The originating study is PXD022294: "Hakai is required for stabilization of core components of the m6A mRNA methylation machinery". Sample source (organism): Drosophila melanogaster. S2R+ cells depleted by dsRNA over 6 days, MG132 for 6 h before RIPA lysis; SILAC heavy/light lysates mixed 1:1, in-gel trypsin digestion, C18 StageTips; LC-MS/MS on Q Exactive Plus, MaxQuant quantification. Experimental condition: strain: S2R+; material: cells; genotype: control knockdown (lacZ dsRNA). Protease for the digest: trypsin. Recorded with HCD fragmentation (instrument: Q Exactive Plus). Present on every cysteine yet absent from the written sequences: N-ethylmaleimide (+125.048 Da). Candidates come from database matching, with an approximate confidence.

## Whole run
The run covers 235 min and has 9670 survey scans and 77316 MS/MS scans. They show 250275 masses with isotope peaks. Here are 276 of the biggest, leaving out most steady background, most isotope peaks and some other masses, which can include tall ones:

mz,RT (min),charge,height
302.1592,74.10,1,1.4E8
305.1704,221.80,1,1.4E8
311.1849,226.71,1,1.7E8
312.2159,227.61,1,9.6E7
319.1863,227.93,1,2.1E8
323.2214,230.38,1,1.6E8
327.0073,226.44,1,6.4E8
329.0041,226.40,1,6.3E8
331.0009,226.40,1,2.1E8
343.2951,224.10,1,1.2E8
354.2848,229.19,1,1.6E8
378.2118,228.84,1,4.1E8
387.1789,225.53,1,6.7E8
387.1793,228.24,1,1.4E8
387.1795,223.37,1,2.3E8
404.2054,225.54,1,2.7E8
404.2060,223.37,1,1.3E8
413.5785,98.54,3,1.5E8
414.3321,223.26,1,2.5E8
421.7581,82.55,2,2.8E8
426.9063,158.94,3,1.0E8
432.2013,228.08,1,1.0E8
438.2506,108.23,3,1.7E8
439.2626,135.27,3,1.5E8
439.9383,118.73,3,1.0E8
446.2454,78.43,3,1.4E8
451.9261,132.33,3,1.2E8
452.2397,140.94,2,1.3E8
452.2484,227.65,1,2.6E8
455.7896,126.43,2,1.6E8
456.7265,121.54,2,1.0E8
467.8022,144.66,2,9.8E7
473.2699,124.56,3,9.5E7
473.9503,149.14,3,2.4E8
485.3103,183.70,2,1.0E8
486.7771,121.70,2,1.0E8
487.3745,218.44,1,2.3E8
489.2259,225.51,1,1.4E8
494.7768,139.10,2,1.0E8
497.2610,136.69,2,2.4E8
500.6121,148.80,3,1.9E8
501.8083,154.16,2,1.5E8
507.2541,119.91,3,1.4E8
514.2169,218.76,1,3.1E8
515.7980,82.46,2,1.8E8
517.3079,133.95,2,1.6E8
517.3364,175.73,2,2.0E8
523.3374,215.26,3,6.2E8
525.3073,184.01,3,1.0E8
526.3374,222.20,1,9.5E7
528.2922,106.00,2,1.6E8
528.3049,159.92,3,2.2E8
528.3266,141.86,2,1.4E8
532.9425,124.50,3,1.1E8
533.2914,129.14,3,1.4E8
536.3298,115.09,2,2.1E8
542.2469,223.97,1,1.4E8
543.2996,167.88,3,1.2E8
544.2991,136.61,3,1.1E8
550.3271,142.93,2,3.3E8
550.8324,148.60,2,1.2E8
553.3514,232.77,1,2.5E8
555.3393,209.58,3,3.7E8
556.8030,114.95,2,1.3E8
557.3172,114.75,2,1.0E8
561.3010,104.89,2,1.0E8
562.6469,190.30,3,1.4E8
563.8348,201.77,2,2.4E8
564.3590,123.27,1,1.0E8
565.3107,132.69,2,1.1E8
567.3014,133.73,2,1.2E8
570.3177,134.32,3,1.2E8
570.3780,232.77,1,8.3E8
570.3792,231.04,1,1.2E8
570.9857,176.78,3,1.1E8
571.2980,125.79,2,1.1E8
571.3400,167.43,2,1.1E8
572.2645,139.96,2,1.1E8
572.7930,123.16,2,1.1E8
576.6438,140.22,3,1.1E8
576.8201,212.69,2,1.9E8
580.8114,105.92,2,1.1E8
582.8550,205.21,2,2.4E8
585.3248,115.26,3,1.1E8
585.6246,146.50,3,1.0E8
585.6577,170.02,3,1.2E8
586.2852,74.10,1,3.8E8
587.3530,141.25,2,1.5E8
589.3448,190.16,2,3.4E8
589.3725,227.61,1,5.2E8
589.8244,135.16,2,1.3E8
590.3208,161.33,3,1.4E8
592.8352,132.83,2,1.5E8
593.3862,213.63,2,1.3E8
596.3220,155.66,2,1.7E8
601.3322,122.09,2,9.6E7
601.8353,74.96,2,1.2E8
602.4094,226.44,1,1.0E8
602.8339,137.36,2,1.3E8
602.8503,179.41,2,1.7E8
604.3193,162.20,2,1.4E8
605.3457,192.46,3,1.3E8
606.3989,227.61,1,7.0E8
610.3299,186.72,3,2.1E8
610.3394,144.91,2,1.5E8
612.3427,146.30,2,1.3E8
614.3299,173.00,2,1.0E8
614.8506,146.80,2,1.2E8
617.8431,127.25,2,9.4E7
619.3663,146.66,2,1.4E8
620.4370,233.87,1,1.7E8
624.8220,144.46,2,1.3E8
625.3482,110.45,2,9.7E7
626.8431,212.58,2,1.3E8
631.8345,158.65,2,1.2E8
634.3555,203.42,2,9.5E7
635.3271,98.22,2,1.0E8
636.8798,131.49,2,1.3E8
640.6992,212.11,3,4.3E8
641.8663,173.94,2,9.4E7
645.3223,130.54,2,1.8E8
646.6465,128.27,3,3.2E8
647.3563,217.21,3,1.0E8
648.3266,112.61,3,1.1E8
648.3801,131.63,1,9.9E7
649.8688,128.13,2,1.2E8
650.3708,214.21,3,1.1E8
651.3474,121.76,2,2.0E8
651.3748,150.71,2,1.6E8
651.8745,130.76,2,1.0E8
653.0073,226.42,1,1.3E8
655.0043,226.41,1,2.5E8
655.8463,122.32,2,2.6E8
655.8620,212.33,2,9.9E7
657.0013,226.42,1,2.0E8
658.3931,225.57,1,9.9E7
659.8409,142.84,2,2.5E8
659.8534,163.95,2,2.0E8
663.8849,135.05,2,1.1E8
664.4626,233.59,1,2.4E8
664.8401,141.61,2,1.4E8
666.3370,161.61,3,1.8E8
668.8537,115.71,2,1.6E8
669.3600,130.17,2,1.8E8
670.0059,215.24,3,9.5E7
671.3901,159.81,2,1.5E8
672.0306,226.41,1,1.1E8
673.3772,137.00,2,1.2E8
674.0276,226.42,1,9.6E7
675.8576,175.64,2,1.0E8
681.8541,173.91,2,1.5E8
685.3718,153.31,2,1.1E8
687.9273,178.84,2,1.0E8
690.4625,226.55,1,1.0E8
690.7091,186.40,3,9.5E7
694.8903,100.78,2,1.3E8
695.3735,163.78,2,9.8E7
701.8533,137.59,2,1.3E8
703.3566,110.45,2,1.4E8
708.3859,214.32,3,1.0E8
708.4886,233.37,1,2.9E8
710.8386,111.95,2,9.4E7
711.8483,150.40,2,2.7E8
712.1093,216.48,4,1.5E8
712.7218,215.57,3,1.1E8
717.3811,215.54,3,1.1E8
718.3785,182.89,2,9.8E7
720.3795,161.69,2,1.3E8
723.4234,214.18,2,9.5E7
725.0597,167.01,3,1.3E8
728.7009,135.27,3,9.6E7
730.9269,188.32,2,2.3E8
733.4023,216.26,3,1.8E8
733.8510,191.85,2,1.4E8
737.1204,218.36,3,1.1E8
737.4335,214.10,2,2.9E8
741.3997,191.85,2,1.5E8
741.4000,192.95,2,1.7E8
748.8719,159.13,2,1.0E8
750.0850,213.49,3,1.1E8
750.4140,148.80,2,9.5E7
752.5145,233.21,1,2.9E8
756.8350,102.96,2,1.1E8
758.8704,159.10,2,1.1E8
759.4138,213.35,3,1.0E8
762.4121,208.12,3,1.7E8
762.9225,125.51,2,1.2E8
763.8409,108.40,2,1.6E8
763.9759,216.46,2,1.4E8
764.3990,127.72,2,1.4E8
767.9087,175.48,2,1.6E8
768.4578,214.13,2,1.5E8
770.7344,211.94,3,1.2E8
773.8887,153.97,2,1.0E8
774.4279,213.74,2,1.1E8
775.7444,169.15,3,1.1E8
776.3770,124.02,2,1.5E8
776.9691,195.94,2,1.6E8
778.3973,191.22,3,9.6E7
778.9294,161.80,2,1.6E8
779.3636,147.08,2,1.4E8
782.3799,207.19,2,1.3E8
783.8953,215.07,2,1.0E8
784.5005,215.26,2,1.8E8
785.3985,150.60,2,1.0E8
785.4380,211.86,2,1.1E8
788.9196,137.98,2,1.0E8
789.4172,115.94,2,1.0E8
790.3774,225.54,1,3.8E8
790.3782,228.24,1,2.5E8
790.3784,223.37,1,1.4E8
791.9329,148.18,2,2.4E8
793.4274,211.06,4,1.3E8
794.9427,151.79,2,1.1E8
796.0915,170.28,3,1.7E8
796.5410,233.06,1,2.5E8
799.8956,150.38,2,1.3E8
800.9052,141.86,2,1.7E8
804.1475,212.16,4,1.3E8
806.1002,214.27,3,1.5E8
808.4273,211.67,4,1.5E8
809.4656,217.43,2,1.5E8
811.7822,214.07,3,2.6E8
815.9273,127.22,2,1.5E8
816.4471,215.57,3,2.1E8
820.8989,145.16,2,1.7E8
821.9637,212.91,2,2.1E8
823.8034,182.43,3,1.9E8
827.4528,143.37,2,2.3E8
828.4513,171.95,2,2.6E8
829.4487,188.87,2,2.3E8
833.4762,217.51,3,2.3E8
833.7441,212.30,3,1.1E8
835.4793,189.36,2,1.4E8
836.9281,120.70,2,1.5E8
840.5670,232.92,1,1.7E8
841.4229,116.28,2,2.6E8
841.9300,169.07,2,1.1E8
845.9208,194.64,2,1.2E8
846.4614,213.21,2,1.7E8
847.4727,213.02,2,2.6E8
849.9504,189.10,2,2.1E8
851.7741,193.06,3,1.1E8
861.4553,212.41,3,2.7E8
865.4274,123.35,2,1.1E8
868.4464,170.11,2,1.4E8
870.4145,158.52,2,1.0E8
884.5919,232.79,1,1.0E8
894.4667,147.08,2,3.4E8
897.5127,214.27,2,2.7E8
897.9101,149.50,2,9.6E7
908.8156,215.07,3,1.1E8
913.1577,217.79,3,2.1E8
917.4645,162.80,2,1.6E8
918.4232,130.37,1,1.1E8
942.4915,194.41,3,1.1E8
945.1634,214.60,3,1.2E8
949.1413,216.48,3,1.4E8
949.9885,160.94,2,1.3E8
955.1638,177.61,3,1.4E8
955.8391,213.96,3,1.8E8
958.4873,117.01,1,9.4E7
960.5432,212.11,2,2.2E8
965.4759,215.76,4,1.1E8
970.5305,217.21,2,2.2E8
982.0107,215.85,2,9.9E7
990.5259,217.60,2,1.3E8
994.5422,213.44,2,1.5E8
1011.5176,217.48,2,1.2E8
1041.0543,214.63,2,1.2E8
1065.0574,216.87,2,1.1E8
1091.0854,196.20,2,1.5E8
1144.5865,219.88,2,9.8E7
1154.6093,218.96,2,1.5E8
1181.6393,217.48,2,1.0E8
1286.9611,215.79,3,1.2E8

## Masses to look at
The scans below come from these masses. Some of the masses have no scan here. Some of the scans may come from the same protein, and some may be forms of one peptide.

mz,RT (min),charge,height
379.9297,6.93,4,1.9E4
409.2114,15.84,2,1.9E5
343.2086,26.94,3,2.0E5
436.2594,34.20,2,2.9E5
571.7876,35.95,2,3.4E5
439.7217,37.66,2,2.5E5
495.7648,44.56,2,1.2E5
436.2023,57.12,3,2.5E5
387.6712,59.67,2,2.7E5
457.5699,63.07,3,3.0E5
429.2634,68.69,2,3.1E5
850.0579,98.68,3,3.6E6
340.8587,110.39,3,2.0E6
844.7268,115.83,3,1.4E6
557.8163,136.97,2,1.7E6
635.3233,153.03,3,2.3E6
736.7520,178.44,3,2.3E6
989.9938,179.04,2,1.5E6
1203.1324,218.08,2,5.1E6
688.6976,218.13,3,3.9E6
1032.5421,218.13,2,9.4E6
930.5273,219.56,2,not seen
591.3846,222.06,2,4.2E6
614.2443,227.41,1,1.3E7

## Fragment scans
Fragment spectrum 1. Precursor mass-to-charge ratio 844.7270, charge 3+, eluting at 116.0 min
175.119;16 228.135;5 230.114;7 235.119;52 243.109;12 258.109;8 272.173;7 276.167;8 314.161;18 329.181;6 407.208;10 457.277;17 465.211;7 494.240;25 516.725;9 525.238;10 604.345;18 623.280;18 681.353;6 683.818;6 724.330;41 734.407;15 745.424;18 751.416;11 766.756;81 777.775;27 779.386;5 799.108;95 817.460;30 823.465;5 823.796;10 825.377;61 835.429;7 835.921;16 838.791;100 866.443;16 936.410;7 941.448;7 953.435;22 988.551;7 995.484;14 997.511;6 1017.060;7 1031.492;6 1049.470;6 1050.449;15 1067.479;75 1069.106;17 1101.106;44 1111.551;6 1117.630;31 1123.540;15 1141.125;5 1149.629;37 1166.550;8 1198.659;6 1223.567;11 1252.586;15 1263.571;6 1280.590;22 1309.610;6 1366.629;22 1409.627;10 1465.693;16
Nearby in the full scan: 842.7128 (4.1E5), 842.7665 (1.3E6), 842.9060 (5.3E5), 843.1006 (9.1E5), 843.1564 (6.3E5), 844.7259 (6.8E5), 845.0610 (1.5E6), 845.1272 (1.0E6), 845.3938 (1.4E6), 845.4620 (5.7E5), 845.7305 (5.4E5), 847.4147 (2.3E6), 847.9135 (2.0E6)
Assigned peaks:
175.12 y(1)+ +R
276.17 y(2)+ +T
407.21 y(3)+ +M
494.24 y(4)+ +S
623.28 y(5)+ +E
724.33 y(6)+ +T
825.38 y(7)+ +T
953.44 y(8)+ +Q
1067.48 y(9)+ +N
1166.55 y(10)+ +V
1223.57 y(11)+ +G
1280.59 y(12)+ +G
1409.63 y(13)+ +E
457.28 b(4)+
604.35 b(5)+ +F
751.42 b(6)+ +F
866.44 b(7)+ +D
995.48 b(8)+ +E
1123.54 b(9)+ +Q
1252.59 b(10)+ +E
1309.61 b(11)+ +G
1366.63 b(12)+ +G
683.82 b(12)++
1465.69 b(13)+ +V
936.41 y(8)-NH3+
1049.47 y(9)-H2O+
1050.45 y(9)-NH3+
525.24 y(9)-H2O++
1263.57 y(12)-NH3+
228.14 internal-QV
230.11 internal-TQ
243.11 internal-NQ
258.11 internal-EQ
329.18 internal-TQV
Putative IDs:
#1 KTQVFFDEQEGGVNQTTESMTR [firm, 99%]

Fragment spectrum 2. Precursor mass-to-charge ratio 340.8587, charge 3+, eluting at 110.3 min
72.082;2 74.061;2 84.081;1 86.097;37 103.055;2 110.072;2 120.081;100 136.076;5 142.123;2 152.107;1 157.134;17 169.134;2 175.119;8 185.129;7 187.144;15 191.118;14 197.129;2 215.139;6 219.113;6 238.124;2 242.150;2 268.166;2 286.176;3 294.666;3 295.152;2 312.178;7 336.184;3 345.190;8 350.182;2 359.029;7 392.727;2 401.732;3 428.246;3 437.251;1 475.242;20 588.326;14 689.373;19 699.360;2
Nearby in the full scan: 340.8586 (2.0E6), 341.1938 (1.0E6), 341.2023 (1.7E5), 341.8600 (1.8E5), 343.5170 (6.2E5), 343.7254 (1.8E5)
Assigned peaks:
175.12 y(1)+ +R
312.18 y(2)+ +H
475.24 y(3)+ +Y
238.12 y(3)++
588.33 y(4)+ +I
294.67 y(4)++
689.37 y(5)+ +T
345.19 y(5)++
401.73 y(6)++ +L
437.25 y(7)++ +A
219.11 b(2)+ +FA
295.15 y(2)-NH3+
336.18 y(5)-H2O++
392.73 y(6)-H2O++
428.25 y(7)-H2O++
191.12 a(2)+
157.13 internal-AL-CO
185.13 internal-AL
187.14 internal-LT-CO
197.13 internal-LT-H2O
215.14 internal-LT
268.17 internal-ALT-H2O
286.18 internal-ALT
74.06 Imm-T
86.10 Imm-L/I
110.07 Imm-H
120.08 Imm-F
136.08 Imm-Y
Putative IDs:
#1 FALTIYHR [firm, 99%]

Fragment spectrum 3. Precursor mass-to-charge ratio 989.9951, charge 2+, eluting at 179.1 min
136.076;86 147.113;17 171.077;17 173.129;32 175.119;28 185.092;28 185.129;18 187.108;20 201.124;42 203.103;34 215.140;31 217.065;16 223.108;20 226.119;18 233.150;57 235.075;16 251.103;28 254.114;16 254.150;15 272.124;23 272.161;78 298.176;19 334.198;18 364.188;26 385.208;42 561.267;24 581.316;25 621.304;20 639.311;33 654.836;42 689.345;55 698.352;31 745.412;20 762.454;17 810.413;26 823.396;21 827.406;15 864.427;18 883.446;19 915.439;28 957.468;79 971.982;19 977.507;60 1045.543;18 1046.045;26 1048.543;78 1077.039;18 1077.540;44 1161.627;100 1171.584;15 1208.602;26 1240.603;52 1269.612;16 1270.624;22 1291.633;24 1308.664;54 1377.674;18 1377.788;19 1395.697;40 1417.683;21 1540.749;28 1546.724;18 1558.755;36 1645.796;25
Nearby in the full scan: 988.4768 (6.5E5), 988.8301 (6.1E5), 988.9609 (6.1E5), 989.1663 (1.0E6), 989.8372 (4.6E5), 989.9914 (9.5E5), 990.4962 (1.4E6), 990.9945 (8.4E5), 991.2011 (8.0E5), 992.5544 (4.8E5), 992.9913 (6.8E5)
Assigned peaks:
233.15 y(2)+ +TI
334.20 y(3)+ +T
639.31 b(6)+
864.43 b(8)+ +PQ
977.51 b(9)+ +I
1048.54 b(10)+ +A
1161.63 b(11)+ +L
581.32 b(11)++
1308.66 b(12)+ +M[Oxidation]
654.84 b(12)++
1395.70 b(13)+ +S
698.35 b(13)++
1558.76 b(14)+ +Y
1645.80 b(15)+ +S
823.40 b(15)++
215.14 y(2)-H2O+
621.30 b(6)-H2O+
1291.63 b(12)-NH3+
1377.67 b(13)-H2O+
689.35 b(13)-H2O++
1540.75 b(14)-H2O+
915.44 b(17)-H2O++
187.11 a(2)+
173.13 internal-SL-CO
185.09 internal-TT-H2O
185.13 internal-IA
201.12 internal-SL
203.10 internal-TT
217.07 internal-M[Oxidation]S-H2O
223.11 internal-SY-CO
226.12 internal-PQ
235.08 internal-M[Oxidation]S
251.10 internal-SY
136.08 Imm-Y
Putative IDs:
#1 DVSLSHPQIALM[Oxidation]SYSTTI [firm, 99%]

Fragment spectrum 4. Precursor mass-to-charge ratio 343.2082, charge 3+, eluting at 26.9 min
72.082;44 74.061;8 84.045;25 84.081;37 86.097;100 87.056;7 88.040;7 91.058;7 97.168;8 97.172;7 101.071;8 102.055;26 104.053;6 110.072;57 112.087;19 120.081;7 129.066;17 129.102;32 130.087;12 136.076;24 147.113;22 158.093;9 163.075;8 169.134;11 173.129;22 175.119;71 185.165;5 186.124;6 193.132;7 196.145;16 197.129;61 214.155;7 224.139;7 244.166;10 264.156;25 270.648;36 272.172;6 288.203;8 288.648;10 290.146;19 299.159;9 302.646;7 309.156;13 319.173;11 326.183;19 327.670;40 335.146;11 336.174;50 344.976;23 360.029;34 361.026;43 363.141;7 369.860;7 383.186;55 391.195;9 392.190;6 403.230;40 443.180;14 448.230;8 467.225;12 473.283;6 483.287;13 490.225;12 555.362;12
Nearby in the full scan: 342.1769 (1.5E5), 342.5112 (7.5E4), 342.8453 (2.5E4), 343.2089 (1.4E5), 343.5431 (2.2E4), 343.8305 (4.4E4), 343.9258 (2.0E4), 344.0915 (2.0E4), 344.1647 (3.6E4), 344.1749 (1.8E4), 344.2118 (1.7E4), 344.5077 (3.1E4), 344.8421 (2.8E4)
Assigned peaks:
175.12 y(1)+ +R
264.16 b(4)++
158.09 y(1)-NH3+
72.08 Imm-V
86.10 Imm-L/I
87.06 Imm-N
88.04 Imm-D
112.09 Imm-R-NH3
Putative IDs:
#1 RRVDNLVR [good, 85%]

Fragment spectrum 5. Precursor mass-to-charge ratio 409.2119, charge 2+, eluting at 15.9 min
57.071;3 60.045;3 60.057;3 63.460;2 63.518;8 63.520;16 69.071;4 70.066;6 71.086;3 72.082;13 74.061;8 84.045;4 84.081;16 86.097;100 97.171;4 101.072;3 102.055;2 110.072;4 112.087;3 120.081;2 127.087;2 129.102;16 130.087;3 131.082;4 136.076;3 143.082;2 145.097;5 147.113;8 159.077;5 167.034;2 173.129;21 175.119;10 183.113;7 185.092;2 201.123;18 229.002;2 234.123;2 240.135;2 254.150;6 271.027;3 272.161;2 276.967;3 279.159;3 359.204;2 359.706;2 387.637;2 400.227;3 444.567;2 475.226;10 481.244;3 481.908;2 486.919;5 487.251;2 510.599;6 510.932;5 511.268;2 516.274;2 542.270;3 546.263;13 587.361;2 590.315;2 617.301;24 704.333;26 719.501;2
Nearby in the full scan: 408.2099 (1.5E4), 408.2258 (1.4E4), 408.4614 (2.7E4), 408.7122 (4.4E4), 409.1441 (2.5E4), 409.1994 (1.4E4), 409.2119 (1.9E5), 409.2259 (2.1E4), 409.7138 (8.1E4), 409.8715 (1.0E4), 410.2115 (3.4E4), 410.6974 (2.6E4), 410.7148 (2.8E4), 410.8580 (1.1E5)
Assigned peaks:
175.12 y(1)+ +R
475.23 y(4)+ +GNE
546.26 y(5)+ +A
617.30 y(6)+ +A
704.33 y(7)+ +S
201.12 b(2)+ +IS
272.16 b(3)+ +A
183.11 b(2)-H2O+
254.15 b(3)-H2O+
173.13 a(2)+
131.08 internal-SA-CO
143.08 internal-AA
159.08 internal-SA
60.05 Imm-S
84.05 Imm-E-H2O
86.10 Imm-L/I
102.06 Imm-E
112.09 Imm-R-NH3
Putative IDs:
#1 ISAAGNER [fair, 80%]
#2 LSAAGNER [speculative, 20%]
The I/L forms fit the peaks equally well.

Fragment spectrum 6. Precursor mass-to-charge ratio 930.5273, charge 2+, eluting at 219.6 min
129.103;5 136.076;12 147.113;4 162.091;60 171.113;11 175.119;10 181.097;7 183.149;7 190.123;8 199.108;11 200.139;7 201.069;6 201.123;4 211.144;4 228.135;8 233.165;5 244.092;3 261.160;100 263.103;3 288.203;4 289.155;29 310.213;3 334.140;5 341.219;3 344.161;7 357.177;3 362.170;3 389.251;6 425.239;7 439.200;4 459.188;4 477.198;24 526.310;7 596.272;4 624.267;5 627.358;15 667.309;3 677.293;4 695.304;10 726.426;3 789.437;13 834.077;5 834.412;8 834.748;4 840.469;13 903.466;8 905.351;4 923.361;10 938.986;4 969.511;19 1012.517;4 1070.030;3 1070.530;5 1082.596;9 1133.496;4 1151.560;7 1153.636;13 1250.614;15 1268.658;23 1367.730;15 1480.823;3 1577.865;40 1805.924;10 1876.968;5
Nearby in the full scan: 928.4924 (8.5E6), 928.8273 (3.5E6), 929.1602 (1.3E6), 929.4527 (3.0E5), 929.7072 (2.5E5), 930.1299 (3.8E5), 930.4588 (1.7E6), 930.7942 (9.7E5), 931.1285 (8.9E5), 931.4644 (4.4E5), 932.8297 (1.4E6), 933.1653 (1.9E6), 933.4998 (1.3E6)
Assigned peaks: nothing assigned
Putative IDs: unidentified

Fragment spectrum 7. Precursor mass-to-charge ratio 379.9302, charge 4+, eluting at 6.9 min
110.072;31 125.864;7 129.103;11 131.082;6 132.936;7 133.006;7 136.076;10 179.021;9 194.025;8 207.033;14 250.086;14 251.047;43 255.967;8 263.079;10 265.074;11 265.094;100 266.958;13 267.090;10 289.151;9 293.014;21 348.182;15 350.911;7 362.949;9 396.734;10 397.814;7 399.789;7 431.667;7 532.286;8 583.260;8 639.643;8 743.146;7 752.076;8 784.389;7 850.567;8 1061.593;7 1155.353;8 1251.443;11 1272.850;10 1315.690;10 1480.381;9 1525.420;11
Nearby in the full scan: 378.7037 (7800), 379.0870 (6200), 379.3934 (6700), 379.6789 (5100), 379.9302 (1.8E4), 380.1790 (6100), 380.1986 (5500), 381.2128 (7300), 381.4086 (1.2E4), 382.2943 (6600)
Assigned peaks: nothing assigned
Putative IDs: no reliable match

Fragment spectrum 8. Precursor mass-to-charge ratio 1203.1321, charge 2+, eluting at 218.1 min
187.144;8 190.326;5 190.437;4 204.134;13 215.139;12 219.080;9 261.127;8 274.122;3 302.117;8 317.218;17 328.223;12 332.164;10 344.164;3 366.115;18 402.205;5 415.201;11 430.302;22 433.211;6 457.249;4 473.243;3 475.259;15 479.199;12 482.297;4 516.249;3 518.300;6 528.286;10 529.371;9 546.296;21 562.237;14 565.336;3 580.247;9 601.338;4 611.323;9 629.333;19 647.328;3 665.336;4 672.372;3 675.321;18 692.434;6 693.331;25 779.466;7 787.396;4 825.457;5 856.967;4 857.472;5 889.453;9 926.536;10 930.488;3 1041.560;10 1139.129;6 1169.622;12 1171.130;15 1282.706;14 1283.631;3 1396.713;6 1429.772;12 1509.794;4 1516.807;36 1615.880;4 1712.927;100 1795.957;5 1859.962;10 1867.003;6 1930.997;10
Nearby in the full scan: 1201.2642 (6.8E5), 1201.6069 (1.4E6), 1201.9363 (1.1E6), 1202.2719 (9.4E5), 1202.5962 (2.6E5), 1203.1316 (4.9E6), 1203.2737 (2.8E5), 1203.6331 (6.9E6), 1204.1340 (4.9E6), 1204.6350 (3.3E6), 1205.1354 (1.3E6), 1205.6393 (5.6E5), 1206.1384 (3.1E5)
Assigned peaks:
204.13 y(2)+ +GK
317.22 y(3)+ +L
430.30 y(4)+ +L
529.37 y(5)+ +V
692.43 y(6)+ +Y
779.47 y(7)+ +S
926.54 y(8)+ +F
1041.56 y(9)+ +D
1169.62 y(10)+ +Q
1282.71 y(11)+ +L
1429.77 y(12)+ +F
1516.81 y(13)+ +S
1615.88 y(14)+ +V
1712.93 y(15)+ +P
856.97 y(15)++
1859.96 y(16)+ +M[Oxidation]
930.49 y(16)++
1931.00 y(17)+ +A
215.14 b(2)+ +TL
328.22 b(3)+ +I
475.26 b(4)+ +M[Oxidation]
546.30 b(5)+ +A
693.33 b(6)+ +M[Oxidation]
889.45 b(8)+ +PV
1795.96 y(16)-CH4SO+
1867.00 y(17)-CH4SO+
457.25 b(4)-H2O+
482.30 b(5)-CH4SO+
528.29 b(5)-H2O+
629.33 b(6)-CH4SO+
675.32 b(6)-H2O+
825.46 b(8)-CH4SO+
187.14 a(2)+
518.30 a(5)+
665.34 a(6)+
1171.13 p-CH4SO++
219.08 internal-M[Oxidation]A
261.13 internal-IM[Oxidation]
332.16 internal-IM[Oxidation]A
344.16 internal-M[Oxidation]PV
366.12 internal-M[Oxidation]AM[Oxidation]
415.20 internal-AM[Oxidation]PV
479.20 internal-IM[Oxidation]AM[Oxidation]
672.37 internal-PVSFLQ
857.47 y(15)++ isotope
Putative IDs:
#1 TLIM[Oxidation]AM[Oxidation]PVSFLQDFSYVLLGK [firm, 99%]

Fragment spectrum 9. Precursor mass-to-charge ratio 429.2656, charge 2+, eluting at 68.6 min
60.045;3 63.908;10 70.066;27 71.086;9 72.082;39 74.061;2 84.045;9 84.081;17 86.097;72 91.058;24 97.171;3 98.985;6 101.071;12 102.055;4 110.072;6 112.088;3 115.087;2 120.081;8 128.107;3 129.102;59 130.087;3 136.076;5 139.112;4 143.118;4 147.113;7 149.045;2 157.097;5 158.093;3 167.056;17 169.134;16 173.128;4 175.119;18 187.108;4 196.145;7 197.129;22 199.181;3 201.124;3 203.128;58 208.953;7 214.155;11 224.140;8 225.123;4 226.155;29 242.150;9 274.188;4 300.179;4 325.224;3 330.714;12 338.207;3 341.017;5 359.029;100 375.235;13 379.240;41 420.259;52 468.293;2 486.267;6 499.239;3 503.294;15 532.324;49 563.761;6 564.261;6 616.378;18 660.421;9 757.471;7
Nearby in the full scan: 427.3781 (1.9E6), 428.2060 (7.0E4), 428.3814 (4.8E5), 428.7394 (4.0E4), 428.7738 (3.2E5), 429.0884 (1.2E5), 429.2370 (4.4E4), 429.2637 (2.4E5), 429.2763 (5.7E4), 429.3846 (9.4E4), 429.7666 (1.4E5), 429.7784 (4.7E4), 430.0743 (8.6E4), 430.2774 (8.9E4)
Assigned peaks:
175.12 y(1)+ +R
274.19 y(2)+ +V
375.24 y(3)+ +T
503.29 y(4)+ +Q
616.38 y(5)+ +L
242.15 b(2)+ +QL
158.09 y(1)-NH3+
486.27 y(4)-NH3+
300.18 y(5)-NH3++
224.14 b(2)-H2O+
225.12 b(2)-NH3+
338.21 b(3)-NH3+
101.07 a(1)+
214.16 a(2)+
420.26 p-H2O++
72.08 Imm-V
74.06 Imm-T
84.05 Imm-Q-NH3
86.10 Imm-L/I
112.09 Imm-R-NH3
Putative IDs:
#1 QLLQTVR [firm, 99%]

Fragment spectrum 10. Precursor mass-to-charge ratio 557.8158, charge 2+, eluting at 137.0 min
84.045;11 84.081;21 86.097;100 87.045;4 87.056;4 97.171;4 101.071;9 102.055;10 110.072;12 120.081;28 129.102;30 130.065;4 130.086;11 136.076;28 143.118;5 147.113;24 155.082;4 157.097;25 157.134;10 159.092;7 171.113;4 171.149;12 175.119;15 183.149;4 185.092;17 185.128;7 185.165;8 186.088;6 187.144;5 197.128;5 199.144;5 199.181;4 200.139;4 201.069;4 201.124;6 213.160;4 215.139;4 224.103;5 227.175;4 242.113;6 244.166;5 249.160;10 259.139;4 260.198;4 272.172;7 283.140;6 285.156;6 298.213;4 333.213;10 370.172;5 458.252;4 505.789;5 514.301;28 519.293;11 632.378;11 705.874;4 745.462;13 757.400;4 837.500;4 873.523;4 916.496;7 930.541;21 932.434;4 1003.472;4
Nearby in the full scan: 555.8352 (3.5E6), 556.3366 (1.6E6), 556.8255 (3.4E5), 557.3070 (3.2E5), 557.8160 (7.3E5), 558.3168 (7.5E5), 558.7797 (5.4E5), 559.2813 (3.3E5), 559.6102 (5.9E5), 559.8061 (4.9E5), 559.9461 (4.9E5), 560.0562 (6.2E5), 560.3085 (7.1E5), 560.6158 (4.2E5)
Assigned peaks:
147.11 y(1)+ +K
333.21 y(3)+ +SV
519.29 y(4)+ +W
632.38 y(5)+ +L
745.46 y(6)+ +L
873.52 y(7)+ +Q
930.54 y(8)+ +G
514.30 y(9)++ +P
185.09 b(2)+ +SP
242.11 b(3)+ +G
370.17 b(4)+ +Q
129.10 y(1)-H2O+
130.09 y(1)-NH3+
505.79 y(9)-NH3++
224.10 b(3)-H2O+
157.10 a(2)+
155.08 internal-PG
186.09 internal-GQ
199.18 internal-LL-CO
227.18 internal-LL
283.14 internal-PGQ
84.05 Imm-Q-NH3
84.08 Imm-K-NH3
86.10 Imm-L/I
101.07 Imm-Q
159.09 Imm-W
Putative IDs:
#1 SPGQLLWSVK [firm, 99%]

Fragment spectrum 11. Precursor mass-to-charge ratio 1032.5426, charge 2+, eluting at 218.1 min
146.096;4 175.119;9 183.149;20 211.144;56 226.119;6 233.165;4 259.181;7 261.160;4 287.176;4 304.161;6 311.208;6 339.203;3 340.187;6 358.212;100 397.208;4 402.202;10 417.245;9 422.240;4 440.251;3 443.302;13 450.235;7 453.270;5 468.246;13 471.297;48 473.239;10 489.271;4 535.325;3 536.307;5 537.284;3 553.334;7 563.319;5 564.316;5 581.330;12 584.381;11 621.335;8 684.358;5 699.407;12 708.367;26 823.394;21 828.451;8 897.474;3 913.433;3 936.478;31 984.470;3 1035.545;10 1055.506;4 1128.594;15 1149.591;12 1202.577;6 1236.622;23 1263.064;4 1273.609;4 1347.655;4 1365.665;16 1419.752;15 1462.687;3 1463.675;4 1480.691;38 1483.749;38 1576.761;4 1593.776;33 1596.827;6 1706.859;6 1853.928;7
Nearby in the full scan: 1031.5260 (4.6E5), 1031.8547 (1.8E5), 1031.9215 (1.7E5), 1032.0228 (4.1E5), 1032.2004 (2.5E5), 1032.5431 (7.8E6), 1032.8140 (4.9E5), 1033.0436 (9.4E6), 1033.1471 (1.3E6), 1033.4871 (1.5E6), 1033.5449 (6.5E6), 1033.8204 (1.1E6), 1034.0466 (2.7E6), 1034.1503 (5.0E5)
Assigned peaks:
913.43 y(7)+
984.47 y(8)+ +A
1055.51 y(9)+ +A
1202.58 y(10)+ +F
1273.61 y(11)+ +A
1483.75 y(13)+ +PL
1596.83 y(14)+ +L
226.12 b(3)+ +AGP
339.20 b(4)+ +L
468.25 b(5)+ +E
581.33 b(6)+ +L
1419.75 y(13)-CH4SO+
450.24 b(5)-H2O+
563.32 b(6)-H2O+
311.21 a(4)+
440.25 a(5)+
553.33 a(6)+
Putative IDs:
#1 AGPLELPLAFAATFIEM[Oxidation]EK [good, 90%]

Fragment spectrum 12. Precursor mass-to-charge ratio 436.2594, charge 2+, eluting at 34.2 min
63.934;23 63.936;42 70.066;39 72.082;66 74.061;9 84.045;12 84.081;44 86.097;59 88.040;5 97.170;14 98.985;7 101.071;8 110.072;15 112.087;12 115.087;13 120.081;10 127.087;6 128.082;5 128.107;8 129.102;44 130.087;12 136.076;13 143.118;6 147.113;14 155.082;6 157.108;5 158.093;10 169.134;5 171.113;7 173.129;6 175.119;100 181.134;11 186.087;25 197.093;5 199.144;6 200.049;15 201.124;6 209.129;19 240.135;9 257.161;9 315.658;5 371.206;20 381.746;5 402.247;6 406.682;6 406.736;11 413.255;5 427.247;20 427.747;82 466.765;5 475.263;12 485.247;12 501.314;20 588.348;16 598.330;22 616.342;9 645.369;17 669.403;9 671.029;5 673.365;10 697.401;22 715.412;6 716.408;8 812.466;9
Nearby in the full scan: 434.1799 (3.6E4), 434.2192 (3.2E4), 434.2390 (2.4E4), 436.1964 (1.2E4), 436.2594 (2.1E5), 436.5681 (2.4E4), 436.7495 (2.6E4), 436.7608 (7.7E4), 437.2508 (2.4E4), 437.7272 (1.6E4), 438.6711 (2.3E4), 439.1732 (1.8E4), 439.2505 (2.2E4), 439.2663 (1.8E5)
Assigned peaks:
175.12 y(1)+ +R
501.31 y(4)+ +NLV
616.34 y(5)+ +D
715.41 y(6)+ +V
371.21 b(3)+ +RVD
485.25 b(4)+ +N
598.33 b(5)+ +L
697.40 b(6)+ +V
157.11 y(1)-H2O+
158.09 y(1)-NH3+
257.16 y(2)-NH3+
669.40 a(6)+
427.75 p-NH3++
72.08 Imm-V
86.10 Imm-L/I
88.04 Imm-D
112.09 Imm-R-NH3
Putative IDs:
#1 RVDNLVR [firm, 99%]

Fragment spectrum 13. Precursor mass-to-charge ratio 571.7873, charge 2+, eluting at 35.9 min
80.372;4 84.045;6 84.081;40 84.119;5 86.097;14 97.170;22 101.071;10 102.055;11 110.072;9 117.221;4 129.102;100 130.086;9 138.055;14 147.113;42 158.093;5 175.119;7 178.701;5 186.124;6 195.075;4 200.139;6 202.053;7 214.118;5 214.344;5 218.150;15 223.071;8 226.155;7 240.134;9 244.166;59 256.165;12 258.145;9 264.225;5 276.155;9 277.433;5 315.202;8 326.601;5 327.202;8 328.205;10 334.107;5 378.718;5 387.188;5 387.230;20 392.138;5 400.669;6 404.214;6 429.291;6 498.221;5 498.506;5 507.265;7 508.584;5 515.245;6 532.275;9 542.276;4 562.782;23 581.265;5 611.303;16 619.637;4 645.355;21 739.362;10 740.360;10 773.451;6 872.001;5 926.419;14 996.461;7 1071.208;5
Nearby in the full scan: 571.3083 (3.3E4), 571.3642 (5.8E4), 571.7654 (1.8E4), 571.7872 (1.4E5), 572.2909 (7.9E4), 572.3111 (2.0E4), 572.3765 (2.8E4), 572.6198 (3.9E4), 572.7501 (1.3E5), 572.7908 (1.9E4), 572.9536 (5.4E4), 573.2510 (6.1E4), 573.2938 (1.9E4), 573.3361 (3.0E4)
Assigned peaks: nothing assigned
Putative IDs: not identified

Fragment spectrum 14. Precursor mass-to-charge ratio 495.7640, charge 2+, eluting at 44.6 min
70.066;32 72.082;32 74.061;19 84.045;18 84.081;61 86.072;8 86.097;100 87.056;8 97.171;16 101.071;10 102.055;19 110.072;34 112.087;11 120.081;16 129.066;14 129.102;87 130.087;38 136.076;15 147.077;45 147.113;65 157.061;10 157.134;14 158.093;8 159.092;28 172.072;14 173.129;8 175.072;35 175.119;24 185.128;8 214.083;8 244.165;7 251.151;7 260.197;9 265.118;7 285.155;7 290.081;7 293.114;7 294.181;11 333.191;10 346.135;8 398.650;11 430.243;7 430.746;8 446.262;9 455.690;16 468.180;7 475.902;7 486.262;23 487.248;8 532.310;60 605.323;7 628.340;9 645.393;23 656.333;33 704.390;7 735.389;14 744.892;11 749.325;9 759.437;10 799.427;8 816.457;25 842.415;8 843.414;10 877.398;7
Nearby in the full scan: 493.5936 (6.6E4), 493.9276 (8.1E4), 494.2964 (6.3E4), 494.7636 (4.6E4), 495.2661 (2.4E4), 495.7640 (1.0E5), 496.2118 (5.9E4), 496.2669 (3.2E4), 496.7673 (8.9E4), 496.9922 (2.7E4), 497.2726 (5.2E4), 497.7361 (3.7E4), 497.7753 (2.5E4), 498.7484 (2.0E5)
Assigned peaks:
147.11 y(1)+ +K
260.20 y(2)+ +L
532.31 y(5)+ +GNT
645.39 y(6)+ +L
759.44 y(7)+ +N
816.46 y(8)+ +G
175.07 b(2)+ +SS
346.14 b(4)+ +GN
129.10 y(1)-H2O+
130.09 y(1)-NH3+
799.43 y(8)-NH3+
157.06 b(2)-H2O+
214.08 b(3)-H2O+
147.08 a(2)+
487.25 p-NH3++
285.16 internal-GNL
74.06 Imm-T
84.08 Imm-K-NH3
86.10 Imm-L/I
87.06 Imm-N
Putative IDs:
#1 SSGNLGNTLK [firm, 99%]

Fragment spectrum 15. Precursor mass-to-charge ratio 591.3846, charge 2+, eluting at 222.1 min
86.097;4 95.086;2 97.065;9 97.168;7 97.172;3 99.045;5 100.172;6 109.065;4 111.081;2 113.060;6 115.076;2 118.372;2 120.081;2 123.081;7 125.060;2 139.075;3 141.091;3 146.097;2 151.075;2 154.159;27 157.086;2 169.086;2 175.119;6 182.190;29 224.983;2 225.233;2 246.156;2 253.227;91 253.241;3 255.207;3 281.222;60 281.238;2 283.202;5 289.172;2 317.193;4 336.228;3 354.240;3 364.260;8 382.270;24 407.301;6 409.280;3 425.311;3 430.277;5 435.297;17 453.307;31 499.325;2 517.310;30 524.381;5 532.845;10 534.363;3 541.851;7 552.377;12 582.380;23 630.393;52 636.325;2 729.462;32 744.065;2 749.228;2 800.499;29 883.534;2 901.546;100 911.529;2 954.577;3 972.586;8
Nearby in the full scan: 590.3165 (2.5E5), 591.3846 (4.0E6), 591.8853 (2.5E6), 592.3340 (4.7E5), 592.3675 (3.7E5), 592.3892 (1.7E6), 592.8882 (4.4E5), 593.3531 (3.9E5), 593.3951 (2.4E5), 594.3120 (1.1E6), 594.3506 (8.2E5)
Assigned peaks: nothing assigned
Putative IDs: unidentified

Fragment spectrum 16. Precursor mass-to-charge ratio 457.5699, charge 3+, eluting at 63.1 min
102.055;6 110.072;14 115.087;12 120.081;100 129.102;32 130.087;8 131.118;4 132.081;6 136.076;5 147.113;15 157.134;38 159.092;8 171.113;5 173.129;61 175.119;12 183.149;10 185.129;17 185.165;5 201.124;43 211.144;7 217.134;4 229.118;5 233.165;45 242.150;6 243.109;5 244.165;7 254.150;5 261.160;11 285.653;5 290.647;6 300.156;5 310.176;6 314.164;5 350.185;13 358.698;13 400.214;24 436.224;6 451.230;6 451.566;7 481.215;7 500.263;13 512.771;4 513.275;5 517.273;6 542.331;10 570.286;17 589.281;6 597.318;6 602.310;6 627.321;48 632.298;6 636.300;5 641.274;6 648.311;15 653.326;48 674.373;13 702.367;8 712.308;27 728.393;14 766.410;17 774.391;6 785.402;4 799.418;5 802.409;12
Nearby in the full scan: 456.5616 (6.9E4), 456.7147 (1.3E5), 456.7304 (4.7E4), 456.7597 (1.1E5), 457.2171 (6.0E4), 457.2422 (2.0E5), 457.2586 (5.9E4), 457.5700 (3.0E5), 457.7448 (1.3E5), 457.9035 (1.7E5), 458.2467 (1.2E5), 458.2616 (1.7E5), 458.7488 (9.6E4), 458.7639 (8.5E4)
Assigned peaks:
147.11 y(1)+ +K
513.28 y(5)+
285.65 y(6)++ +G
627.32 y(7)+ +G
314.16 y(7)++
774.39 y(8)+ +F
436.22 y(9)++ +P
500.26 b(4)+
597.32 b(5)+ +P
129.10 y(1)-H2O+
130.09 y(1)-NH3+
201.12 y(2)-NH3+
290.65 b(5)-NH3++
451.57 p-H2O+++
110.07 Imm-H
120.08 Imm-F
159.09 Imm-W
Putative IDs:
#1 WKANPFGGASHAK [firm, 99%]

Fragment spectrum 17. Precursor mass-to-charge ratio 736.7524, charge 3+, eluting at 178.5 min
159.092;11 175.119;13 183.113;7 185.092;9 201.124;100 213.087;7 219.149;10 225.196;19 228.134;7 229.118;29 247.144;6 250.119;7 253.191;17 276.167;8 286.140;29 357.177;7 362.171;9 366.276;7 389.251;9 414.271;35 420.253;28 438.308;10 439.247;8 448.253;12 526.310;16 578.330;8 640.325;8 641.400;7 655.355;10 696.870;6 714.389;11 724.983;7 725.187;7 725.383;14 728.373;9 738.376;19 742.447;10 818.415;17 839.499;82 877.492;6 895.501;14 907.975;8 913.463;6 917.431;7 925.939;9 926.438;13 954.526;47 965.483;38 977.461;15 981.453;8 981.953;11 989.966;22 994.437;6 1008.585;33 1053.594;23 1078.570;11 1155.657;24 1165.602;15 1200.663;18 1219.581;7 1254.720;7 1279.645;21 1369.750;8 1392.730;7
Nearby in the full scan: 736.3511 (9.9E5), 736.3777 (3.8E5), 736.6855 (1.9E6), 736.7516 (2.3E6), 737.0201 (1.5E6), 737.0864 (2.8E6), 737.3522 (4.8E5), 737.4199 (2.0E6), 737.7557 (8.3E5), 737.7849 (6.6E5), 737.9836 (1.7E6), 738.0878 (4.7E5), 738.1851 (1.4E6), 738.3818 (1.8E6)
Assigned peaks:
414.27 y(4)+
641.40 y(6)+ +NL
742.45 y(7)+ +T
839.50 y(8)+ +P
420.25 y(8)++
954.53 y(9)+ +D
1053.59 y(10)+ +V
1200.66 y(11)+ +F
438.31 b(4)+
895.50 b(8)+
448.25 b(8)++
1008.59 b(9)+ +L
1155.66 b(10)+ +F
578.33 b(10)++
1254.72 b(11)+ +V
1369.75 b(12)+ +D
877.49 b(8)-H2O+
439.25 b(8)-H2O++
362.17 internal-FVD
Putative IDs:
#1 KPLVQQNSLFVDPTNLPGLK [good, 90%]

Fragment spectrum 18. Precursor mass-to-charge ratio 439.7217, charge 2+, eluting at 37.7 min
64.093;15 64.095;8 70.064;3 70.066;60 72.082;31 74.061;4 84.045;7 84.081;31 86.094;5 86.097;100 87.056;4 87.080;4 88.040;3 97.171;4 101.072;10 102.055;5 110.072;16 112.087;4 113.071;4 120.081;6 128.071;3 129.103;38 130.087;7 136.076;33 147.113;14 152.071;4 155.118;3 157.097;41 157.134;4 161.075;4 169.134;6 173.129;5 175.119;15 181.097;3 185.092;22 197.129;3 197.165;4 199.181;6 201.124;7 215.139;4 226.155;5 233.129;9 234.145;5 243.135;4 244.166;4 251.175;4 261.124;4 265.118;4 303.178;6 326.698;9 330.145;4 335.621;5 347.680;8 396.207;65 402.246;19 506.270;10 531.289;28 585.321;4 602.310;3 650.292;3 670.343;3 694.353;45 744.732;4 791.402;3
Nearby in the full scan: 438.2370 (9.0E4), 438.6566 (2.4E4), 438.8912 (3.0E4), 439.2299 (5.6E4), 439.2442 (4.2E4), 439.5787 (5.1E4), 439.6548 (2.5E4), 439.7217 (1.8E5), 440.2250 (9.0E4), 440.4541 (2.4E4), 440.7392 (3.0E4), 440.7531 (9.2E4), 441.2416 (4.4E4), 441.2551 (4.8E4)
Assigned peaks:
175.12 y(1)+ +R
303.18 y(2)+ +Q
402.25 y(3)+ +V
531.29 y(4)+ +E
694.35 y(5)+ +Y
347.68 y(5)++
791.40 y(6)+ +P
396.21 y(6)++
185.09 b(2)+ +SP
330.15 b(3)-H2O+
157.10 a(2)+
233.13 internal-PY-CO
261.12 internal-PY
70.07 Imm-P
72.08 Imm-V
84.05 Imm-E-H2O
101.07 Imm-Q
102.06 Imm-E
112.09 Imm-R-NH3
136.08 Imm-Y
Putative IDs:
#1 SPYEVQR [firm, 99%]

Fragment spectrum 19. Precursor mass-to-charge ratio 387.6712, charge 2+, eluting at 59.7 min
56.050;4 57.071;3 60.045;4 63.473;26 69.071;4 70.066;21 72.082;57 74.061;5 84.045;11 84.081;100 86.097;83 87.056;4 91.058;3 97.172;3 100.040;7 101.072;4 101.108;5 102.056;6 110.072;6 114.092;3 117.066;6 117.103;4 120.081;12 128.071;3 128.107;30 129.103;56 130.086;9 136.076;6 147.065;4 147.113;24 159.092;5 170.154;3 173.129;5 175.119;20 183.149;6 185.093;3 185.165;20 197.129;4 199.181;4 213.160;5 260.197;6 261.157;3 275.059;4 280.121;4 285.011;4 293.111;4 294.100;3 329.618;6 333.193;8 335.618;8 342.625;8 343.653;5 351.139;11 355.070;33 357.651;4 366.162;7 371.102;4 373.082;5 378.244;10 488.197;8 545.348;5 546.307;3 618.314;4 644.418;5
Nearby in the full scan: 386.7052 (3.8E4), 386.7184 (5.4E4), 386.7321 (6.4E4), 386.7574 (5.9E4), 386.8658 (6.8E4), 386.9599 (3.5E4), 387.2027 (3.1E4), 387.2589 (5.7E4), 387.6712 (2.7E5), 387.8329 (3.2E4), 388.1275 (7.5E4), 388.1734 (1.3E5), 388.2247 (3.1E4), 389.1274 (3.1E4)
Assigned peaks: nothing assigned
Putative IDs: unknown

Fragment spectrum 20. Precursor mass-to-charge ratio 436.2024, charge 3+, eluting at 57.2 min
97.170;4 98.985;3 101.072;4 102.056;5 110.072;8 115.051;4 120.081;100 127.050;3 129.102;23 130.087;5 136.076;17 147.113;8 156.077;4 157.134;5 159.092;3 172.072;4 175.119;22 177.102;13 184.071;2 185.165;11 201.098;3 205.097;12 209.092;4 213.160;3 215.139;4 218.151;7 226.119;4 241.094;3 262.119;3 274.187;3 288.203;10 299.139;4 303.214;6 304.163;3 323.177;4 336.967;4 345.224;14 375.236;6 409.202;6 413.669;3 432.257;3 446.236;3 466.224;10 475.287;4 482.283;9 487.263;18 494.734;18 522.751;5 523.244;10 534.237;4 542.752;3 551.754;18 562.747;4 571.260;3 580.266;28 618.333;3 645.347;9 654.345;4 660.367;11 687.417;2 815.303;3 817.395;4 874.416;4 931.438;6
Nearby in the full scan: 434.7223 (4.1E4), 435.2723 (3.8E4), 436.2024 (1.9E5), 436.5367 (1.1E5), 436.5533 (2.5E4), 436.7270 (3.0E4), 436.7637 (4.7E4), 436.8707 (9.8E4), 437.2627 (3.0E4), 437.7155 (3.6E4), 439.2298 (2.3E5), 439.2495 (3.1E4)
Assigned peaks:
175.12 y(1)+ +R
288.20 y(2)+ +I
345.22 y(3)+ +G
482.28 y(4)+ +H
645.35 y(5)+ +Y
323.18 y(5)++
817.40 y(7)+ +GD
409.20 y(7)++
874.42 y(8)+ +G
931.44 y(9)+ +G
466.22 y(9)++
494.73 y(10)++ +G
523.24 y(11)++ +G
551.75 y(12)++ +G
580.27 y(13)++ +G
205.10 b(2)+ +FG
262.12 b(3)+ +G
542.75 y(12)-H2O++
571.26 y(13)-H2O++
177.10 a(2)+
115.05 internal-GG
172.07 internal-GGG
110.07 Imm-H
120.08 Imm-F
136.08 Imm-Y
Putative IDs:
#1 FGGGGGGGDYHGIR [firm, 99%]

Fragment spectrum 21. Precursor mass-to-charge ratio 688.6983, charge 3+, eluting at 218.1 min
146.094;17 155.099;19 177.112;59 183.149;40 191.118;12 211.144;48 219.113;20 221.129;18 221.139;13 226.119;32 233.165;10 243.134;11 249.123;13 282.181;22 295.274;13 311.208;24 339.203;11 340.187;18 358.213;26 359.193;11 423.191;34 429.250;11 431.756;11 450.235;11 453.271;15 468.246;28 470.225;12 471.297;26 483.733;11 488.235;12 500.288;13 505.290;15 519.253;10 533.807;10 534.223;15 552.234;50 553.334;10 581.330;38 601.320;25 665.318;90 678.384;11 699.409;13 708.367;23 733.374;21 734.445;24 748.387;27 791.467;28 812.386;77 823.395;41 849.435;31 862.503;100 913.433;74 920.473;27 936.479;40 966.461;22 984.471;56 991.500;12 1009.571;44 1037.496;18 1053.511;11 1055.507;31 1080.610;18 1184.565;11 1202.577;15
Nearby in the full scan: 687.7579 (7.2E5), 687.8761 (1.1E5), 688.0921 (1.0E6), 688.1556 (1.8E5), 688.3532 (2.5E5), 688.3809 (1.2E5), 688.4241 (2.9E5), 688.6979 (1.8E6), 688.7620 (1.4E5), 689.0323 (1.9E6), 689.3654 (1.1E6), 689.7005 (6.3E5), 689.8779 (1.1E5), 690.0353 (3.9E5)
Same neutral mass as scan 11, at another charge and at about the same time. The peaks in common include scan 11's b(3)+, b(4)+, b(5)+, b(6)+, y(7)+, y(8)+, y(9)+ and y(10)+.
Assigned peaks:
423.19 y(3)+ +M[Oxidation]EK
552.23 y(4)+ +E
665.32 y(5)+ +I
812.39 y(6)+ +F
913.43 y(7)+ +T
984.47 y(8)+ +A
1055.51 y(9)+ +A
1202.58 y(10)+ +F
226.12 b(3)+ +AGP
339.20 b(4)+ +L
468.25 b(5)+ +E
581.33 b(6)+ +L
678.38 b(7)+ +P
791.47 b(8)+ +L
862.50 b(9)+ +A
1009.57 b(10)+ +F
1080.61 b(11)+ +A
359.19 y(3)-CH4SO+
488.24 y(4)-CH4SO+
534.22 y(4)-H2O+
601.32 y(5)-CH4SO+
748.39 y(6)-CH4SO+
849.44 y(7)-CH4SO+
920.47 y(8)-CH4SO+
966.46 y(8)-H2O+
483.73 y(8)-H2O++
1037.50 y(9)-H2O+
519.25 y(9)-H2O++
1184.57 y(10)-H2O+
733.37 y(13)-H2O++
450.24 b(5)-H2O+
311.21 a(4)+
553.33 a(6)+
183.15 internal-PL-CO
191.12 internal-AF-CO
211.14 internal-PL
219.11 internal-AF
221.13 internal-TF-CO
243.13 internal-LE
249.12 internal-TF
282.18 internal-PLA
340.19 internal-PLE
429.25 internal-PLAF
453.27 internal-PLEL
500.29 internal-PLAFA
Putative IDs:
#1 AGPLELPLAFAATFIEM[Oxidation]EK [firm, 99%]

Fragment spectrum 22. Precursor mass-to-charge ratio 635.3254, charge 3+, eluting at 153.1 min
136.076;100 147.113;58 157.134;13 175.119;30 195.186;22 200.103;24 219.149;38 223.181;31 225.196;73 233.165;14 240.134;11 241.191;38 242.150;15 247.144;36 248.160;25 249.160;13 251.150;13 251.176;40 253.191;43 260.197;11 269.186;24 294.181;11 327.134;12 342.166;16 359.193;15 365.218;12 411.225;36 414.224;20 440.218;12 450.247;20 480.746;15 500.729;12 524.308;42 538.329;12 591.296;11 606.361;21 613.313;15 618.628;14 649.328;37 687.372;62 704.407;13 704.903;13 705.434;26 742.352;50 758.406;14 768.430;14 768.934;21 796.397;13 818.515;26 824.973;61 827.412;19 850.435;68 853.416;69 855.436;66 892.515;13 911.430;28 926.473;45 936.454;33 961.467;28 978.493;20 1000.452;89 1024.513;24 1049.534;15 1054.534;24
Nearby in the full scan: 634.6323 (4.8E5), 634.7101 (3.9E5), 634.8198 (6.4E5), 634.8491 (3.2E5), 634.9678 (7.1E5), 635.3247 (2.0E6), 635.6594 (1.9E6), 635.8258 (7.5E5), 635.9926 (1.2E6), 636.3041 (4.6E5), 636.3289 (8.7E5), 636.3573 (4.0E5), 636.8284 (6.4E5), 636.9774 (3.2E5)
Assigned peaks:
147.11 y(1)+ +K
248.16 y(2)+ +T
411.23 y(3)+ +Y
524.31 y(4)+ +L
687.37 y(5)+ +Y
850.44 y(6)+ +Y
978.49 y(7)+ +Q
1049.53 y(8)+ +A
796.40 y(12)++
200.10 b(2)+ +AQ
450.25 b(4)+ +LH
613.31 b(5)+ +Y
742.35 b(6)+ +E
855.44 b(7)+ +L
926.47 b(8)+ +A
1054.53 b(9)+ +Q
961.47 y(7)-NH3+
480.75 y(7)-H2O++
440.22 internal-YYL
136.08 Imm-Y
Putative IDs:
#1 AQLHYELAQYYLYTK [firm, 99%]

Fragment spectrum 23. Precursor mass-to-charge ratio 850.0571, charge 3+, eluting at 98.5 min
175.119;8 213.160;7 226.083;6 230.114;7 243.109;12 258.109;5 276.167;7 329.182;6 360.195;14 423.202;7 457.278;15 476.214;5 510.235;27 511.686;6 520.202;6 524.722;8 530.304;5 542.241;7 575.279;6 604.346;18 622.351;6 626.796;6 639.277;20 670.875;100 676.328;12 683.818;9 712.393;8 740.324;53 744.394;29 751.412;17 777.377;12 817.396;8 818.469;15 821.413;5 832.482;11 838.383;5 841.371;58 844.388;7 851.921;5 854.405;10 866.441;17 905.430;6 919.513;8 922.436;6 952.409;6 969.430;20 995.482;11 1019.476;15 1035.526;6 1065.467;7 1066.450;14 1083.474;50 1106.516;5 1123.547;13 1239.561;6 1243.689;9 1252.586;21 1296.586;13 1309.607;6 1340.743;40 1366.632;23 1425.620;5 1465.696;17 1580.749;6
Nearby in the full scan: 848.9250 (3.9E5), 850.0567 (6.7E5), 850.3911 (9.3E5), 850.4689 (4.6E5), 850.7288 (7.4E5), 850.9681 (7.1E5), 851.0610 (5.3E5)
Against scan 1, the neutral mass is about 15.99 Da heavier. Recurring here: scan 1's b(9)+, b(10)+, b(11)+, b(12)+, b(12)++, b(13)+, y(1)+ and y(2)+. Shifted by that mass: that scan's y(3)+ to 423.20, y(4)+ to 510.24, y(5)+ to 639.28, y(6)+ to 740.32, y(7)+ to 841.37.
Assigned peaks:
175.12 y(1)+ +R
276.17 y(2)+ +T
423.20 y(3)+ +M[Oxidation]
510.24 y(4)+ +S
639.28 y(5)+ +E
740.32 y(6)+ +T
841.37 y(7)+ +T
969.43 y(8)+ +Q
1083.47 y(9)+ +N
542.24 y(9)++
1239.56 y(11)+ +GV
1296.59 y(12)+ +G
1425.62 y(13)+ +E
457.28 b(4)+
604.35 b(5)+ +F
751.41 b(6)+ +F
866.44 b(7)+ +D
995.48 b(8)+ +E
1123.55 b(9)+ +Q
1252.59 b(10)+ +E
626.80 b(10)++
1309.61 b(11)+ +G
1366.63 b(12)+ +G
683.82 b(12)++
1465.70 b(13)+ +V
854.41 b(15)++ +NQ
575.28 y(5)-CH4SO+
676.33 y(6)-CH4SO+
777.38 y(7)-CH4SO+
905.43 y(8)-CH4SO+
952.41 y(8)-NH3+
476.21 y(8)-H2O++
1019.48 y(9)-CH4SO+
1065.47 y(9)-H2O+
1066.45 y(9)-NH3+
1106.52 b(9)-NH3+
844.39 p-NH3+++
230.11 internal-TQ
243.11 internal-NQ
258.11 internal-EQ
329.18 internal-TQV
520.20 internal-FDEQ
Putative IDs:
#1 KTQVFFDEQEGGVNQTTESM[Oxidation]TR [firm, 99%]

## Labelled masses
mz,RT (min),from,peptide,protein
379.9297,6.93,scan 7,unknown,-
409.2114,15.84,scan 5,ISAAGNER (I or L uncertain),IntS8 (or a close relative)
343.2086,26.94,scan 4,RRVDNLVR,Rm62
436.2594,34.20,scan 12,RVDNLVR,Rm62
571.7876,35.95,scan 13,unknown,-
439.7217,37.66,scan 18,SPYEVQR,Rm62
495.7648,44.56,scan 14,SSGNLGNTLK,pins
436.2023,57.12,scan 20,FGGGGGGGDYHGIR,Rm62
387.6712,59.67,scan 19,unknown,-
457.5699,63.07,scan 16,WKANPFGGASHAK,RpS23
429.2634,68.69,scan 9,QLLQTVR,IntS8
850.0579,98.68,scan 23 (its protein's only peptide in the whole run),KTQVFFDEQEGGVNQTTESM[Oxidation]TR,Vha100-1 (rests on one peptide)
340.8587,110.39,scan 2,FALTIYHR,IntS8
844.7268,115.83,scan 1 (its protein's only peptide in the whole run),KTQVFFDEQEGGVNQTTESMTR,Vha100-1 (rests on one peptide)
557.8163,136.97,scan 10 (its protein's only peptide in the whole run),SPGQLLWSVK,nclb (rests on one peptide)
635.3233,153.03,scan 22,AQLHYELAQYYLYTK,IntS8
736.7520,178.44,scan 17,KPLVQQNSLFVDPTNLPGLK,pins
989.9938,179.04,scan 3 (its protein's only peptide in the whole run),DVSLSHPQIALM[Oxidation]SYSTTI,EG:22E5.9 protein (O77262) (rests on one peptide)
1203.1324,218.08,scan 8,TLIM[Oxidation]AM[Oxidation]PVSFLQDFSYVLLGK,IntS8
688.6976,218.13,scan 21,AGPLELPLAFAATFIEM[Oxidation]EK,IntS8
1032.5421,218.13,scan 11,AGPLELPLAFAATFIEM[Oxidation]EK,IntS8
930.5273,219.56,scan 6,unknown,-
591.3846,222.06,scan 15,unknown,-
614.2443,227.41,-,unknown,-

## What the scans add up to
- Scans 2, 5, 8, 9, 11, 21 and 22: 6 peptides of Integrator complex subunit 8 (IntS8, A1ZAK1). These scans cover residues 178-185, 189-196, 285-299, 479-485, 578-598 and 711-729 of its 1007 residues. 1 of the peptides could also come from a close relative.
- Scans 4, 12, 18 and 20: 4 peptides of ATP-dependent RNA helicase p62 (Rm62, P19109). These scans cover residues 179-192, 257-263 and 541-548 of its 719 residues.
- Scans 14 and 17: 2 peptides of Partner of Inscuteable (pins, Q9NH88). These scans cover residues 123-132 and 506-525 of its 658 residues.